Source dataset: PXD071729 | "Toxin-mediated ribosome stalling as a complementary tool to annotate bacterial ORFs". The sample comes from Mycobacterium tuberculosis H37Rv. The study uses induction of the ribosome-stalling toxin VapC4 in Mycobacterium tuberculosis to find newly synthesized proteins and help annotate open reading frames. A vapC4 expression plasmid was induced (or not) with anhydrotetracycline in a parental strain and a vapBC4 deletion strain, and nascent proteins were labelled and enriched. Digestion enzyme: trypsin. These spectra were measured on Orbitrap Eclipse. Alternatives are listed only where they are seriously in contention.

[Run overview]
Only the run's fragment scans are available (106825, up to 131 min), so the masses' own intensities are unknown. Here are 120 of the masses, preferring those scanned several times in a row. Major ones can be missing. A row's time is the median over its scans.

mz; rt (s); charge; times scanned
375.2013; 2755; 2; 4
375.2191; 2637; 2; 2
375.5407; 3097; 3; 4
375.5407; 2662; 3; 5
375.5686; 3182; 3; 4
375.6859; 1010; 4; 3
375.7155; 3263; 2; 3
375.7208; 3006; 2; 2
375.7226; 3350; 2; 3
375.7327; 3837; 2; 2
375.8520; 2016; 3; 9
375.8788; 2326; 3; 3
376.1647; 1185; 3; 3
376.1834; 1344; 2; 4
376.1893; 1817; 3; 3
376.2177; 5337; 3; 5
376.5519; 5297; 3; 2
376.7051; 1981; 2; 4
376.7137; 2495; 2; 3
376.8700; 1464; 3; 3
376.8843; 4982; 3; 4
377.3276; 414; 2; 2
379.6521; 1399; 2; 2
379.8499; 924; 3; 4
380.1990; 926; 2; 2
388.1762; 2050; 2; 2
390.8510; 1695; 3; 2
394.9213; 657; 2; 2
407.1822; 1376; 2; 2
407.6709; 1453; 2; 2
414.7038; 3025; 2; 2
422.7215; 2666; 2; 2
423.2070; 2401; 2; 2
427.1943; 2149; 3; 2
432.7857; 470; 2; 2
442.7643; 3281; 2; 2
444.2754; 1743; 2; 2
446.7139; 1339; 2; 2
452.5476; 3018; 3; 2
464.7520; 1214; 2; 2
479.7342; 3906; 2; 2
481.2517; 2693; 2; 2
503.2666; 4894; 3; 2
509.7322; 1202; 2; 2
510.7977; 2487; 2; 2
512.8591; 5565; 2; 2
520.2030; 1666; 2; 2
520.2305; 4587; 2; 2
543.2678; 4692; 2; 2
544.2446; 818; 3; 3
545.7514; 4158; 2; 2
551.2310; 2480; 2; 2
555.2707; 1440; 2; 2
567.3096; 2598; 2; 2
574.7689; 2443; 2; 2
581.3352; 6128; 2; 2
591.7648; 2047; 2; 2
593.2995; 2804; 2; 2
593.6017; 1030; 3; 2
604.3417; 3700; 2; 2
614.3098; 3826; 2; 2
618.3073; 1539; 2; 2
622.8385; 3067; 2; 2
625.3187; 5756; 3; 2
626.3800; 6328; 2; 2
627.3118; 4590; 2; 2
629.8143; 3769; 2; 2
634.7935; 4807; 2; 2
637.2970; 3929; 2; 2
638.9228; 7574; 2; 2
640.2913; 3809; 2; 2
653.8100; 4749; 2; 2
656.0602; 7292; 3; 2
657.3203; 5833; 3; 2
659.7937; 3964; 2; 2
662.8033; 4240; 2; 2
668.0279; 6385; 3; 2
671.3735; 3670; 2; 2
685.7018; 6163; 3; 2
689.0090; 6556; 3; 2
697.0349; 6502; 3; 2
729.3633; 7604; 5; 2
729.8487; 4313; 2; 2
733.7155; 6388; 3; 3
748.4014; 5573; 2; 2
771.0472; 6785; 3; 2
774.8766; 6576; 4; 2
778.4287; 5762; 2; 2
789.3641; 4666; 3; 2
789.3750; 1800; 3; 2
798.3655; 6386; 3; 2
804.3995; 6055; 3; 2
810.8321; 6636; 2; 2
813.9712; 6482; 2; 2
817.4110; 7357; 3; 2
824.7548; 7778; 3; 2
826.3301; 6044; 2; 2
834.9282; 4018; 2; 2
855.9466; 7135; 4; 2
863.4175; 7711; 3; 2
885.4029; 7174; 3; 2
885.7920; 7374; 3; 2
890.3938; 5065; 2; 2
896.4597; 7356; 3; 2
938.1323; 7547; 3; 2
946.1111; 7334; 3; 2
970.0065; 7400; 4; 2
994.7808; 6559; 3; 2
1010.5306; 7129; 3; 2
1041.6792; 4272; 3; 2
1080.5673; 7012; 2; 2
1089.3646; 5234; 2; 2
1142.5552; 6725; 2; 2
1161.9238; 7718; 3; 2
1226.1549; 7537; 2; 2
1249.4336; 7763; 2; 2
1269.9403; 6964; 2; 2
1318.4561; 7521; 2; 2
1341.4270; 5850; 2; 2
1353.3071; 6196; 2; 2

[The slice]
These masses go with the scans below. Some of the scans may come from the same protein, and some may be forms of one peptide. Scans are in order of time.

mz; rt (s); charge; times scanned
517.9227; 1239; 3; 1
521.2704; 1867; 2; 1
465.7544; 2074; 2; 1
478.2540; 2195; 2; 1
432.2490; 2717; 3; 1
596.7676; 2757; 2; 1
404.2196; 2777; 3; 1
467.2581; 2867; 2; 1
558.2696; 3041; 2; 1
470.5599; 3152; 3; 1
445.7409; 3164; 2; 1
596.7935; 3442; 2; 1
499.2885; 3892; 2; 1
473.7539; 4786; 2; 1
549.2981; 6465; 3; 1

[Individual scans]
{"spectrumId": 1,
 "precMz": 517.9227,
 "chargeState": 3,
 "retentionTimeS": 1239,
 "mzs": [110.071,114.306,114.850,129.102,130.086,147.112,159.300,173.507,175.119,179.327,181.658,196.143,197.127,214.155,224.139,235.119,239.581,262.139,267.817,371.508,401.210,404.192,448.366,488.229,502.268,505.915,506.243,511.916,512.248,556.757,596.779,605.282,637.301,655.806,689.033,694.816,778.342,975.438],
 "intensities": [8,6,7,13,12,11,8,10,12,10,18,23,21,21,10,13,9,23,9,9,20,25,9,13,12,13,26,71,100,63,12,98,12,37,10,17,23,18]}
Call: QLTPHANRDQEDK (0.99)
Source protein: Conserved protein (Rv1118c, O06570)
Fragment assignments: 147.112 is y1 | 262.139 is y2 | 975.438 is y8 | 488.229 is y8^2+ | 556.757 is y9^2+ | 605.282 is y10^2+ | 655.806 is y11^2+ | 129.102 is y1-18 | 130.086 is y1-17 | 224.139 is b2-18 | 637.301 is b11-17^2+ | 694.816 is b12-17^2+ | 214.155 is a2 | 511.916 is p-18^3+ | 512.248 is p-17^3+ | 235.119 is int(PH) | 110.071 is imm H

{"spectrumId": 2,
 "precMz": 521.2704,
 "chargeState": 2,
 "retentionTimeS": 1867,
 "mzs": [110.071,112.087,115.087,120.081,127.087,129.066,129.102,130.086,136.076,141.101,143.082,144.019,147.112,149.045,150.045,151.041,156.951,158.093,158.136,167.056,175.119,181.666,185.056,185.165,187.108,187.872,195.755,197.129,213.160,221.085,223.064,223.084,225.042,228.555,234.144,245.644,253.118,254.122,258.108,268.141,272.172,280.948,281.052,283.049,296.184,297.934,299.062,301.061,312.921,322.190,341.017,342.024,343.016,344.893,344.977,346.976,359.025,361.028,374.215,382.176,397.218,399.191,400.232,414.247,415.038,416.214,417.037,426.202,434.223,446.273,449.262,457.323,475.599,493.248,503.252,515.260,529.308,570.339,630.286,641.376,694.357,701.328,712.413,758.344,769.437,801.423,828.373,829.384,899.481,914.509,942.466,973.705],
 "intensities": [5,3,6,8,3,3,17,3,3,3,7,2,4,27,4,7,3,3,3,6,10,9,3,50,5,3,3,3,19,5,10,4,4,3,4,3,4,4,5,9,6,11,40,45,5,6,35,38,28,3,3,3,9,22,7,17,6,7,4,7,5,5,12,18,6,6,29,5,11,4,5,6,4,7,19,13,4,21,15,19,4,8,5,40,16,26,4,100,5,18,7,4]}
Call: VLAGADDQPR (0.99)
Source protein: Probable cation-transporting ATPase I (ctpH, P96271)
Fragment assignments: 175.119 is y1 | 272.172 is y2 | 400.232 is y3 | 515.260 is y4 | 630.286 is y5 | 701.328 is y6 | 758.344 is y7 | 829.384 is y8 | 942.466 is y9 | 213.160 is b2 | 158.093 is y1-17 | 185.165 is a2 | 112.087 is imm R-17
Probable second peptide in the scan: AAEGAAGVPAAR [z=2] - 143.082 is b2 | 414.247 is y4 | 570.339 is y6 | 641.376 is y7 | 712.413 is y8 | 769.437 is y9

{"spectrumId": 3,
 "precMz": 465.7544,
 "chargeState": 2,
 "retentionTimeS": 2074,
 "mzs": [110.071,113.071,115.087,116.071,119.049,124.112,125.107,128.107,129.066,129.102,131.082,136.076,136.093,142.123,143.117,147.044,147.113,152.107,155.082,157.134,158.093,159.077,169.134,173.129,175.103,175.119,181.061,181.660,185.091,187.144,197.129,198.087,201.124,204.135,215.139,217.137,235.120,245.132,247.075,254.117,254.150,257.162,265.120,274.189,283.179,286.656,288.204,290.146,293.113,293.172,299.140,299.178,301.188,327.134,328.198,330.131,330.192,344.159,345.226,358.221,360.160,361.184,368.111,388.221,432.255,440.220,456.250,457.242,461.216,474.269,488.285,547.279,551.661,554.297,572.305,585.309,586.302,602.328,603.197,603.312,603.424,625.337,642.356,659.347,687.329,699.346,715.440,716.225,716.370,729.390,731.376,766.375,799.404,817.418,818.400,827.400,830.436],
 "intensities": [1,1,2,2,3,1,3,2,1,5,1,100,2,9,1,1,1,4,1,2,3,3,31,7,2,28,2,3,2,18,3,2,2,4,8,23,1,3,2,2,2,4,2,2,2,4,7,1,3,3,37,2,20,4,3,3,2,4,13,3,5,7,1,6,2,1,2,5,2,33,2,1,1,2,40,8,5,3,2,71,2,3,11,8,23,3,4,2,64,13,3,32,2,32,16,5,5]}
Call: LTGGQLADR (0.99)
Source protein: Medium/long-chain-fatty-acid--CoA ligase FadD8 (fadD8, O06417)
Fragment assignments: 175.119 is y1 | 290.146 is y2 | 361.184 is y3 | 474.269 is y4 | 602.328 is y5 | 659.347 is y6 | 716.370 is y7 | 817.418 is y8 | 215.139 is b2 | 457.242 is b5 | 158.093 is y1-17 | 344.159 is y3-17 | 699.346 is y7-17 | 799.404 is y8-18 | 197.129 is b2-18 | 254.150 is b3-18 | 440.220 is b5-17 | 187.144 is a2
Probable second peptide in the scan: LMDPSSPGK [z=2] - 147.113 is y1 | 204.135 is y2 | 245.132 is b2 | 301.188 is y3 | 360.160 is b3 | 388.221 is y4 | 572.305 is y6 | 687.329 is y7

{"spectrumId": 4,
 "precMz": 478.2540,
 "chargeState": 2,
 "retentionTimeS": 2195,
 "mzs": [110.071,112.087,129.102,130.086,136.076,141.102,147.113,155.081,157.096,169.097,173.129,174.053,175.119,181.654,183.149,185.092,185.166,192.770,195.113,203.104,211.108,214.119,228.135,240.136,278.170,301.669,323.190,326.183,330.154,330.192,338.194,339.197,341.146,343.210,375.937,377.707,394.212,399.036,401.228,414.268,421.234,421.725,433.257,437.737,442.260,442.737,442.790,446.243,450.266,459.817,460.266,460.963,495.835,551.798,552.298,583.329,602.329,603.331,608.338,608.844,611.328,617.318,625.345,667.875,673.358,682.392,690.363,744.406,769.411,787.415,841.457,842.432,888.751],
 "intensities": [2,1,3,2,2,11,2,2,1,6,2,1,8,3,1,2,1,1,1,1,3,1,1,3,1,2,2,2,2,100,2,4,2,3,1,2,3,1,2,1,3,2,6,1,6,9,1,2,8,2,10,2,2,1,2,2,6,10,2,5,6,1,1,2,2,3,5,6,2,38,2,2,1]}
Call: APPSPYPAR (0.99)
Source protein: Probable cation-transporting ATPase I (ctpH, P96271)
Fragment assignments: 175.119 is y1 | 343.210 is y3 | 603.331 is y5 | 690.363 is y6 | 787.415 is y7 | 394.212 is y7^2+ | 442.737 is y8^2+ | 169.097 is b2 | 326.183 is y3-17 | 769.411 is y7-18 | 141.102 is a2 | 112.087 is imm R-17 | 136.076 is imm Y

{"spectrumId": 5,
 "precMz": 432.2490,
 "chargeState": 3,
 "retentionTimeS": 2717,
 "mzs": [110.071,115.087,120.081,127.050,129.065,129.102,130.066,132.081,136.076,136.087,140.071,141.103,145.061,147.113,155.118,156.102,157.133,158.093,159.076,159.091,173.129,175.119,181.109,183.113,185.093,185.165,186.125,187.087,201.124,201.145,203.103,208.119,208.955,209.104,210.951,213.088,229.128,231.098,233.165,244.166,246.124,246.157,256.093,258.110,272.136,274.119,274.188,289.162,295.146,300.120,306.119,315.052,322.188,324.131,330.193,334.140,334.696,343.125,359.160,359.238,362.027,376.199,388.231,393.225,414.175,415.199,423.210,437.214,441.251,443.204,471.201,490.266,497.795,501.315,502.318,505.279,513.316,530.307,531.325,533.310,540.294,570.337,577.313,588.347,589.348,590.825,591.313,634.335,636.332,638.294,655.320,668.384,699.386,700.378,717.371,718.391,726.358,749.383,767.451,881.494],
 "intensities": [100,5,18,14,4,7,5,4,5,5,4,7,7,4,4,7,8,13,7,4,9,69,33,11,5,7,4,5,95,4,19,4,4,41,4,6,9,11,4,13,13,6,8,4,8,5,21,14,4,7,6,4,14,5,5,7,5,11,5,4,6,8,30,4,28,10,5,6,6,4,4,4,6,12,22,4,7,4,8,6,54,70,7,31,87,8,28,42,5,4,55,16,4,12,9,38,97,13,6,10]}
Call: no peptide assigned
Some peaks fit a peptide that may have been co-isolated: HADFFAR [z=2] - 175.119 is y1 | 209.104 is b2 | 246.157 is y2 | 324.131 is b3 | 393.225 is y3 | 471.201 is b4 | 540.294 is y4 | 655.320 is y5 | 726.358 is y6

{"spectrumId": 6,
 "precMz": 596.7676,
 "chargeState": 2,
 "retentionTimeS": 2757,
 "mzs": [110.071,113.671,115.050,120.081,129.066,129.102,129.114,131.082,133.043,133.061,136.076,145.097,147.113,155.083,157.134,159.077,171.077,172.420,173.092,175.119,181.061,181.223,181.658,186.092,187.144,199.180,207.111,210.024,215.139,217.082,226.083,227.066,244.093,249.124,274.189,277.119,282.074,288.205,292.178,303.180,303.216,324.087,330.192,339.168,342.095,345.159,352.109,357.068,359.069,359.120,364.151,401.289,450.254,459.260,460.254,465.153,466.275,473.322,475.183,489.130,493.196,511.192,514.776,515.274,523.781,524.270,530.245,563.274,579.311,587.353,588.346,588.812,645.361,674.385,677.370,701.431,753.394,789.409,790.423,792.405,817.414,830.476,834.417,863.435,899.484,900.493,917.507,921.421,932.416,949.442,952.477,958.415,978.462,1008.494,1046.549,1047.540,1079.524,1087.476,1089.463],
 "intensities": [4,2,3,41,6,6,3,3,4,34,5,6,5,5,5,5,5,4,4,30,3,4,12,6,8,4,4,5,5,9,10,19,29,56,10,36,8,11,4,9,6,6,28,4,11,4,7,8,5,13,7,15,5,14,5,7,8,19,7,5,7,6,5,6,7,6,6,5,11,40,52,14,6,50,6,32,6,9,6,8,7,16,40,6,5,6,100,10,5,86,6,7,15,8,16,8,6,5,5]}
Call: DQDC[+57.0215]SGELLR (0.99)
Source protein: Medium/long-chain-fatty-acid--CoA ligase FadD8 (fadD8, O06417)
Fragment assignments: 175.119 is y1 | 288.205 is y2 | 401.289 is y3 | 587.353 is y5 | 674.385 is y6 | 834.417 is y7 | 949.442 is y8 | 244.093 is b2 | 359.120 is b3 | 932.416 is y8-17 | 530.245 is y9-18^2+ | 226.083 is b2-18 | 227.066 is b2-17 | 342.095 is b3-17 | 129.114 is imm R | 133.043 is imm C(cam)
Probable second peptide in the scan: FESEIDAVRK [z=2] - 147.113 is y1 | 277.119 is b2 | 303.216 is y2 | 364.151 is b3 | 473.322 is y4 | 493.196 is b4 | 588.346 is y5 | 701.431 is y6 | 830.476 is y7 | 917.507 is y8 | 1046.549 is y9

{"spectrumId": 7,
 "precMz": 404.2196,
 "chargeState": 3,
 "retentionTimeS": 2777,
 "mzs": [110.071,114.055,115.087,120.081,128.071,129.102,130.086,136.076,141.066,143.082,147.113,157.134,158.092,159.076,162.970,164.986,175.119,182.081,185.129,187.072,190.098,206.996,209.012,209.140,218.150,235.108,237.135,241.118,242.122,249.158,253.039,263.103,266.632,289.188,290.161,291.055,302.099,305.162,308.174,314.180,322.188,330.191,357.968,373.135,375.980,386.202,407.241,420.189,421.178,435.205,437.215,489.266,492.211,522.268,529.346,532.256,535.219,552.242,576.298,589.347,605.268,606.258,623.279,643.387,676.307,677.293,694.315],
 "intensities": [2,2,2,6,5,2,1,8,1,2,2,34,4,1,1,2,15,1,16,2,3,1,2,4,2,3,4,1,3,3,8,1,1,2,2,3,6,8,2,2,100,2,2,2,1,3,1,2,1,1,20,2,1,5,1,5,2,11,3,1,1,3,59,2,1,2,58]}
Call: HVAVDLSAEAAK (0.90)
Source protein: Medium/long-chain-fatty-acid--CoA ligase FadD8 (fadD8, O06417)
Fragment assignments: 147.113 is y1 | 218.150 is y2 | 289.188 is y3 | 489.266 is y5 | 576.298 is y6 | 237.135 is b2 | 308.174 is b3 | 407.241 is b4 | 522.268 is b5 | 129.102 is y1-18 | 130.086 is y1-17 | 290.161 is b3-18 | 209.140 is a2 | 110.071 is imm H
Probable second peptide in the scan: LAADDFR [z=2] - 175.119 is y1 | 185.129 is b2 | 322.188 is y2 | 437.215 is y3 | 552.242 is y4 | 623.279 is y5 | 694.315 is y6

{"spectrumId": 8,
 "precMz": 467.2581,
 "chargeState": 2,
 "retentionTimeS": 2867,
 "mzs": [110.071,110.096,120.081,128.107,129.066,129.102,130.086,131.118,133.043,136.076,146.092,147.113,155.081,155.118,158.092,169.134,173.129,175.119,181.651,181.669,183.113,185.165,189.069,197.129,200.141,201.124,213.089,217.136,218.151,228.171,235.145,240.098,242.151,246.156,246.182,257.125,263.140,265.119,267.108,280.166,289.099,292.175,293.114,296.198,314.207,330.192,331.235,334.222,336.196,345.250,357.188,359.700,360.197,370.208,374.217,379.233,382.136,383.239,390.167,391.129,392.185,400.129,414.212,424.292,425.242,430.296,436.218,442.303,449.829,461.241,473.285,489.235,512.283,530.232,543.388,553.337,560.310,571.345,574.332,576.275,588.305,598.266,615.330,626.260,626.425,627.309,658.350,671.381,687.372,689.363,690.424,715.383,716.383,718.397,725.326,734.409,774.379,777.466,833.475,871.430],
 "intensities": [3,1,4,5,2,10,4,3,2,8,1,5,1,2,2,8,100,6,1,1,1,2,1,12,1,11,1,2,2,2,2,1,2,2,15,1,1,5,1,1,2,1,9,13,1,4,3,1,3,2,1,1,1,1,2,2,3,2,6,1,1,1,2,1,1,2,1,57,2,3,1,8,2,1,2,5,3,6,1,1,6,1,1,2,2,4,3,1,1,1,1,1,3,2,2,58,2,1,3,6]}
Call: GGEM[+15.9949]IVLAK (0.90)
Source protein: Medium/long-chain-fatty-acid--CoA ligase FadD8 (fadD8, O06417)
Fragment assignments: 147.113 is y1 | 218.151 is y2 | 331.235 is y3 | 543.388 is y5 | 690.424 is y6 | 391.129 is b4 | 129.102 is y1-18 | 130.086 is y1-17 | 200.141 is y2-18 | 201.124 is y2-17 | 314.207 is y3-17 | 626.425 is y6-64
Probable second peptide in the scan: TVYEPVVK [z=2] - 246.182 is y2 | 345.250 is y3 | 442.303 is y4 | 571.345 is y5 | 734.409 is y6 | 833.475 is y7

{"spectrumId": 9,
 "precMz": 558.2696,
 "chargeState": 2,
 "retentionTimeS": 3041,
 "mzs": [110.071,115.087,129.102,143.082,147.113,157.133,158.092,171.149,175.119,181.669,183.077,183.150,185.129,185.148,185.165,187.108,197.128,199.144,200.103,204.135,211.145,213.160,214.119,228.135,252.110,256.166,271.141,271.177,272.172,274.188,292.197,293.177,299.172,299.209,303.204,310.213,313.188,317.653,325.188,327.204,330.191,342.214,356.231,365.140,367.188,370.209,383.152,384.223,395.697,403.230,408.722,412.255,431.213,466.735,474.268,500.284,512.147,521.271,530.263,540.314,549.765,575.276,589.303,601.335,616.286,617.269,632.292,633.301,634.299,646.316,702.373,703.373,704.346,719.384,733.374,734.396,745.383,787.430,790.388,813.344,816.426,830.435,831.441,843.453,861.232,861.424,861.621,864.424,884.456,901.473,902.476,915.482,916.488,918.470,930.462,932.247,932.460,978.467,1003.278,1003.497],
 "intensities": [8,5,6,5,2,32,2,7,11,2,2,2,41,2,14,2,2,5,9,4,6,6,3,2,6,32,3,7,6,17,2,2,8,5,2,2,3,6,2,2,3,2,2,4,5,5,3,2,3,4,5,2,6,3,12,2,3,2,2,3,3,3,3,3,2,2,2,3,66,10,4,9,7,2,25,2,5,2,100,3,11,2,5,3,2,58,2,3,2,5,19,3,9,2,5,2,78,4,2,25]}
Call: HNMPFGEVGK (0.90)
Source protein: Dye-decolorizing peroxidase (dyp, I6Y4U9)
Fragment assignments: 147.113 is y1 | 204.135 is y2 | 303.204 is y3 | 733.374 is y7 | 864.424 is y8 | 978.467 is y9 | 252.110 is b2 | 383.152 is b3 | 813.344 is b7 | 129.102 is y1-18 | 187.108 is y2-17 | 365.140 is b3-18 | 549.765 is p-17^2+ | 110.071 is imm H
Probable second peptide in the scan: LAAAGVC[+57.0215]AEVR [z=2] - 175.119 is y1 | 185.129 is b2 | 256.166 is b3 | 274.188 is y2 | 327.204 is b4 | 384.223 is b5 | 403.230 is y3 | 474.268 is y4 | 634.299 is y5 | 790.388 is y7 | 861.424 is y8 | 932.460 is y9 | 1003.497 is y10

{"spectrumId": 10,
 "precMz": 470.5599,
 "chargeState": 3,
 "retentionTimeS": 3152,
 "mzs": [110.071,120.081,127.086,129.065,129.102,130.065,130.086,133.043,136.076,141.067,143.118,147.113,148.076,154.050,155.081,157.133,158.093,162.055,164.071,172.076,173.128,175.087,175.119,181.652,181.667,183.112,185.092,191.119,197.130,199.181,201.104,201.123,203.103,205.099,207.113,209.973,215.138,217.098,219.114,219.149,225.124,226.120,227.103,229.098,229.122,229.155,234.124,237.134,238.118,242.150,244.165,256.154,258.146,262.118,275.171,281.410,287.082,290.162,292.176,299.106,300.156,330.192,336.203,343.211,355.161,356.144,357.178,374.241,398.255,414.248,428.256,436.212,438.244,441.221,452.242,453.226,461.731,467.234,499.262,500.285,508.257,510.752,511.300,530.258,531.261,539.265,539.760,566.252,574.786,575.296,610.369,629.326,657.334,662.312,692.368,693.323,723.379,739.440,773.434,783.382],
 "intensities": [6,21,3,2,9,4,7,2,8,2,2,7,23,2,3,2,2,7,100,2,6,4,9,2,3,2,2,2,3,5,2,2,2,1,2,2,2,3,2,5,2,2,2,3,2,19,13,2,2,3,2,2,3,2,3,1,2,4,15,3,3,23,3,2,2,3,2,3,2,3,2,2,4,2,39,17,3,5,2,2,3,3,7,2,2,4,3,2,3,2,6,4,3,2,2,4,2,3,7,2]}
Call: NFAGSC[+57.0215]YVHVQK (0.99)
Source protein: Dye-decolorizing peroxidase (dyp, I6Y4U9)
Fragment assignments: 147.113 is y1 | 275.171 is y2 | 374.241 is y3 | 511.300 is y4 | 256.154 is y4^2+ | 610.369 is y5 | 773.434 is y6 | 467.234 is y7^2+ | 510.752 is y8^2+ | 539.265 is y9^2+ | 574.786 is y10^2+ | 262.118 is b2 | 129.102 is y1-18 | 130.086 is y1-17 | 258.146 is y2-17 | 530.258 is y9-18^2+ | 234.124 is a2 | 336.203 is int(VHV) | 110.071 is imm H | 120.081 is imm F | 133.043 is imm C(cam) | 136.076 is imm Y

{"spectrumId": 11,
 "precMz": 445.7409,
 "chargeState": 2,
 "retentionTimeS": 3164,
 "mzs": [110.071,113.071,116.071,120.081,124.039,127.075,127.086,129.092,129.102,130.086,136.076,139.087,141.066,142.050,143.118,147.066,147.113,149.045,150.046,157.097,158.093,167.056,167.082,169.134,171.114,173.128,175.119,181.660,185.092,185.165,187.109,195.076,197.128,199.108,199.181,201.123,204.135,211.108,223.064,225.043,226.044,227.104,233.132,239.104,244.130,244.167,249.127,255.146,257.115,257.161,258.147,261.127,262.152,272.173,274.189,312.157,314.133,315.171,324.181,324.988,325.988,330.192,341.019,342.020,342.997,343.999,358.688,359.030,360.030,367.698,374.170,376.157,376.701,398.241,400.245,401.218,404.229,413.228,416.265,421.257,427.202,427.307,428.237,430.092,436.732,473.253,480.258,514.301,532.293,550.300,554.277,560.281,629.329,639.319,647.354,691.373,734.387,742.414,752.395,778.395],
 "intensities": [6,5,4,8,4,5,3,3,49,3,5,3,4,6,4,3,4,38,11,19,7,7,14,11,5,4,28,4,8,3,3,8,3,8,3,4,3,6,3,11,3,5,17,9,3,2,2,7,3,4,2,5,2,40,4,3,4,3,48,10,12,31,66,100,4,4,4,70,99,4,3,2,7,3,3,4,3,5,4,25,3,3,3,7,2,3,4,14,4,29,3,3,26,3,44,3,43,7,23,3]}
Call: GVSPEFVR (0.99)
Source protein: Probable short-chain type dehydrogenase/reductase (Rv1882c, O07749)
Fragment assignments: 175.119 is y1 | 274.189 is y2 | 421.257 is y3 | 550.300 is y4 | 647.354 is y5 | 324.181 is y5^2+ | 734.387 is y6 | 367.698 is y6^2+ | 157.097 is b2 | 244.130 is b3 | 158.093 is y1-17 | 257.161 is y2-17 | 404.229 is y3-17 | 532.293 is y4-18 | 315.171 is y5-18^2+ | 358.688 is y6-18^2+ | 139.087 is b2-18 | 129.102 is a2 | 436.732 is p-18^2+ | 374.170 is int(PEF) | 120.081 is imm F
Probable second peptide in the scan: M[+15.9949]LDLEPR [z=2] - 261.127 is b2 | 272.173 is y2 | 376.157 is b3 | 401.218 is y3 | 514.301 is y4 | 629.329 is y5 | 742.414 is y6

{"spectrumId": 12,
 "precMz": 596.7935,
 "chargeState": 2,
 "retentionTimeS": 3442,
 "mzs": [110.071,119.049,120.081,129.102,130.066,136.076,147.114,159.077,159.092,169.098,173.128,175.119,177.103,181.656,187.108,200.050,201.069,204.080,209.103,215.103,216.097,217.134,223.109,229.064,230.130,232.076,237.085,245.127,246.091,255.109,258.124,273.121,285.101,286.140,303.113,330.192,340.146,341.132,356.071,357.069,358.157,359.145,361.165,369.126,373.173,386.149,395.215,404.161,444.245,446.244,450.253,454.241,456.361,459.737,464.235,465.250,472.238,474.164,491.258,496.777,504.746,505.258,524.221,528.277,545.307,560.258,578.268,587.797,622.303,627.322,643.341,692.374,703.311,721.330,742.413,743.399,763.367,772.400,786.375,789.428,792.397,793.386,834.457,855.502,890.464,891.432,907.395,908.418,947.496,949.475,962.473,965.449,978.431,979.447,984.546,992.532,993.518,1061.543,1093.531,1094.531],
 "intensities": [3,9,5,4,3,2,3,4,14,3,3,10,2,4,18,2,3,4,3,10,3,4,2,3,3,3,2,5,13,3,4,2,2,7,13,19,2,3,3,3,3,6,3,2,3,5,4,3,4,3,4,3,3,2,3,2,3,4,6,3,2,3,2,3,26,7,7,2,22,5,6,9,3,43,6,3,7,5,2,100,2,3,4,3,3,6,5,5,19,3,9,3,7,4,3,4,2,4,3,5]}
Call: MNGTPFPTTAR (0.99)
Source protein: Conserved protein (Rv1118c, O06570)
Fragment assignments: 175.119 is y1 | 545.307 is y5 | 692.374 is y6 | 789.428 is y7 | 395.215 is y7^2+ | 890.464 is y8 | 947.496 is y9 | 1061.543 is y10 | 246.091 is b2 | 303.113 is b3 | 404.161 is b4 | 528.277 is y5-17 | 772.400 is y7-17 | 465.250 is y9-18^2+ | 229.064 is b2-17 | 285.101 is b3-18 | 386.149 is b4-18 | 587.797 is p-18^2+ | 255.109 is int(NGT-18) | 273.121 is int(NGT) | 120.081 is imm F
Probable second peptide in the scan: DVAWPC[+57.0215]SETK [z=2] - 147.114 is y1 | 215.103 is b2 | 286.140 is b3 | 464.235 is y4 | 907.395 is y7 | 978.431 is y8

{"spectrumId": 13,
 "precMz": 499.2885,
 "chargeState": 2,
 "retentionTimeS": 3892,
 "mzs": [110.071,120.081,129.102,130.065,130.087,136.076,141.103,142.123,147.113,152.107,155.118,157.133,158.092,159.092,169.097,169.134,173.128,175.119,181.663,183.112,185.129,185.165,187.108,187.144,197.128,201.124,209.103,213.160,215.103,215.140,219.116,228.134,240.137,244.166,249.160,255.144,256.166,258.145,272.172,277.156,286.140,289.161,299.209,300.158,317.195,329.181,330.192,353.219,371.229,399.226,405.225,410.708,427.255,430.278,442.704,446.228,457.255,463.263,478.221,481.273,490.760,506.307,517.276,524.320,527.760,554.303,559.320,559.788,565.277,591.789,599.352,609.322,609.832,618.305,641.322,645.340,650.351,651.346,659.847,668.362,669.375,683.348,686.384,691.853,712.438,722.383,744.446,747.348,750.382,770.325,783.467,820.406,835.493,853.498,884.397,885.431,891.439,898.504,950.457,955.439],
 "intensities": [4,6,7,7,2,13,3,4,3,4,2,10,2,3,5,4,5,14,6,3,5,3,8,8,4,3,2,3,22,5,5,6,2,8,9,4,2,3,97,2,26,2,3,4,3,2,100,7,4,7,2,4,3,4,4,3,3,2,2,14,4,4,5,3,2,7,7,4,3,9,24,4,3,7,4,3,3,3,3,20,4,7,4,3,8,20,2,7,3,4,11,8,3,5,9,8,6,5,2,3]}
Call: VDAIVIDPR (0.99)
Source protein: Probable cation-transporting ATPase I (ctpH, P96271)
Fragment assignments: 175.119 is y1 | 272.172 is y2 | 599.352 is y5 | 712.438 is y6 | 783.467 is y7 | 898.504 is y8 | 215.103 is b2 | 286.140 is b3 | 399.226 is b4 | 158.092 is y1-17 | 255.144 is y2-17 | 187.108 is a2 | 258.145 is a3 | 300.158 is int(DAI)
Probable second peptide in the scan: LTVGAVAHEGPM[+15.9949]AAR [z=3] - 215.140 is b2 | 317.195 is y3 | 371.229 is b4 | 618.305 is y6 | 747.348 is y7 | 955.439 is y9

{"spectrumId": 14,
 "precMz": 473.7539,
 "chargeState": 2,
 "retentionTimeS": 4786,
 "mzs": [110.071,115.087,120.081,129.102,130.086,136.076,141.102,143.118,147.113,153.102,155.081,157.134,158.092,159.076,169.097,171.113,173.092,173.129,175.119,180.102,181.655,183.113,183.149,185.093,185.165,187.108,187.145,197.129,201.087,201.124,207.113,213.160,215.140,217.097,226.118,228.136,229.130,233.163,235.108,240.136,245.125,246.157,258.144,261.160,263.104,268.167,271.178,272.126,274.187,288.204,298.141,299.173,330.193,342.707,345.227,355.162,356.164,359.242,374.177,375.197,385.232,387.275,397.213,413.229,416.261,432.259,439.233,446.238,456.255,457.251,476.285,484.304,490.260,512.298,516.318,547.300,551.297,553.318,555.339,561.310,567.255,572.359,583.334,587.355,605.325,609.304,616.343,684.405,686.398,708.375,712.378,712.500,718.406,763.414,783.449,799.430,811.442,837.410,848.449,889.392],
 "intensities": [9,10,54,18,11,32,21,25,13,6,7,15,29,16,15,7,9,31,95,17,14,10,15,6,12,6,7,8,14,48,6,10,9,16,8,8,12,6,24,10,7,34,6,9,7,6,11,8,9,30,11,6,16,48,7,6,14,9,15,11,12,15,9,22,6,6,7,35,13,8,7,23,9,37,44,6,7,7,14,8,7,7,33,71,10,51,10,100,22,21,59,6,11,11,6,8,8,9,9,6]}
Call: FDPAEVLR (0.99)
Source protein: Medium/long-chain-fatty-acid--CoA ligase FadD8 (fadD8, O06417)
Fragment assignments: 175.119 is y1 | 288.204 is y2 | 387.275 is y3 | 516.318 is y4 | 587.355 is y5 | 684.405 is y6 | 342.707 is y6^2+ | 799.430 is y7 | 263.104 is b2 | 158.092 is y1-17 | 271.178 is y2-17 | 235.108 is a2 | 298.141 is int(PAE) | 120.081 is imm F
Probable second peptide in the scan: RAGGAVAEVYAEAR [z=3] - 246.157 is y2 | 413.229 is b5 | 446.238 is y4 | 512.298 is b6 | 583.334 is b7 | 609.304 is y5 | 708.375 is y6 | 712.378 is b8 | 811.442 is b9 | 837.410 is y7

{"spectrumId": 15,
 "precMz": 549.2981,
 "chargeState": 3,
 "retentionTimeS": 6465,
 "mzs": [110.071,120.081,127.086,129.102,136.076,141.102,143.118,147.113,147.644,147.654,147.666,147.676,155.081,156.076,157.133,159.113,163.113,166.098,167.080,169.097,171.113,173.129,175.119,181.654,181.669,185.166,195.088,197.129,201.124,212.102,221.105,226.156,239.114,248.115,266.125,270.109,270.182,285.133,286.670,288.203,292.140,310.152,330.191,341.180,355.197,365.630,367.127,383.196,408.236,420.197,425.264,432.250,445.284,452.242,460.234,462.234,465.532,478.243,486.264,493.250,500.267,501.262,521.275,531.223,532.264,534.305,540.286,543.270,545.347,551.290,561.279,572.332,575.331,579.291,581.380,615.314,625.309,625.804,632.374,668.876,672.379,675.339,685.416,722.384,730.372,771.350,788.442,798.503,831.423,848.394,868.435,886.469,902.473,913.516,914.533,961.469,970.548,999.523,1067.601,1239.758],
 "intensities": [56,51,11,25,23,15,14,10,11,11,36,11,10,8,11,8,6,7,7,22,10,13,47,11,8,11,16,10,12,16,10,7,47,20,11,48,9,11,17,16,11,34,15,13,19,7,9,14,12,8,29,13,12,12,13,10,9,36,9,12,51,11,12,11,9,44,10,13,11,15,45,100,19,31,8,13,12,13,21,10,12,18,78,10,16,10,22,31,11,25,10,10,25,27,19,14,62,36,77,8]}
Call: HTAPATPGDLLFHIR (0.99)
Source protein: Dye-decolorizing peroxidase (dyp, I6Y4U9)
Fragment assignments: 175.119 is y1 | 288.203 is y2 | 425.264 is y3 | 572.332 is y4 | 286.670 is y4^2+ | 685.416 is y5 | 798.503 is y6 | 970.548 is y8 | 1067.601 is y9 | 534.305 is y9^2+ | 668.876 is y12^2+ | 239.114 is b2 | 310.152 is b3 | 478.243 is b5 | 579.291 is b6 | 848.394 is b9 | 961.469 is b10 | 408.236 is y3-17 | 221.105 is b2-18 | 292.140 is b3-18 | 460.234 is b5-18 | 561.279 is b6-18 | 127.086 is int(PG-28) | 141.102 is int(AP-28) | 155.081 is int(PG) | 169.097 is int(AP) | 270.109 is int(PGD) | 341.180 is int(TAPA) | 383.196 is int(PGDL) | 110.071 is imm H | 120.081 is imm F

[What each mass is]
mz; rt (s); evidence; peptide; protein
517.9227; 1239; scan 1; QLTPHANRDQEDK; Conserved protein (O06570)
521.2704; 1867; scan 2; VLAGADDQPR; ctpH
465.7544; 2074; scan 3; LTGGQLADR; fadD8
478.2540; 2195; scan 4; APPSPYPAR; ctpH
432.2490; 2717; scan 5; unknown; -
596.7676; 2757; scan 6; DQDC[+57.0215]SGELLR; fadD8
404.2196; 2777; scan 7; HVAVDLSAEAAK; fadD8
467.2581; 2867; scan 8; GGEM[+15.9949]IVLAK; fadD8
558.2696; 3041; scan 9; HNMPFGEVGK; dyp
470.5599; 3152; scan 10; NFAGSC[+57.0215]YVHVQK; dyp
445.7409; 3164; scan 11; GVSPEFVR; Probable short-chain type dehydrogenase/reductase (O07749)
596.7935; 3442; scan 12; MNGTPFPTTAR; Conserved protein (O06570)
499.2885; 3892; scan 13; VDAIVIDPR; ctpH
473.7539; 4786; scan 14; FDPAEVLR; fadD8
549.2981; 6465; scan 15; HTAPATPGDLLFHIR; dyp

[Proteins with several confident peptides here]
- Scans 1 and 12: 2 peptides of Conserved protein (Rv1118c, O06570). These scans cover residues 156-168 and 176-186 of its 286 residues.
- Scans 2, 4 and 13: 3 peptides of Probable cation-transporting ATPase I (ctpH, P96271). These scans cover residues 373-381, 651-659 and 756-765 of its 1539 residues.
- Scans 3, 6, 7, 8 and 14: 5 peptides of Medium/long-chain-fatty-acid--CoA ligase FadD8 (fadD8, O06417). These scans cover residues 36-45, 74-82, 186-197 and 276-292 of its 571 residues.
- Scans 9, 10 and 15: 3 peptides of Dye-decolorizing peroxidase (dyp, I6Y4U9). These scans cover residues 91-105, 171-182 and 241-250 of its 335 residues.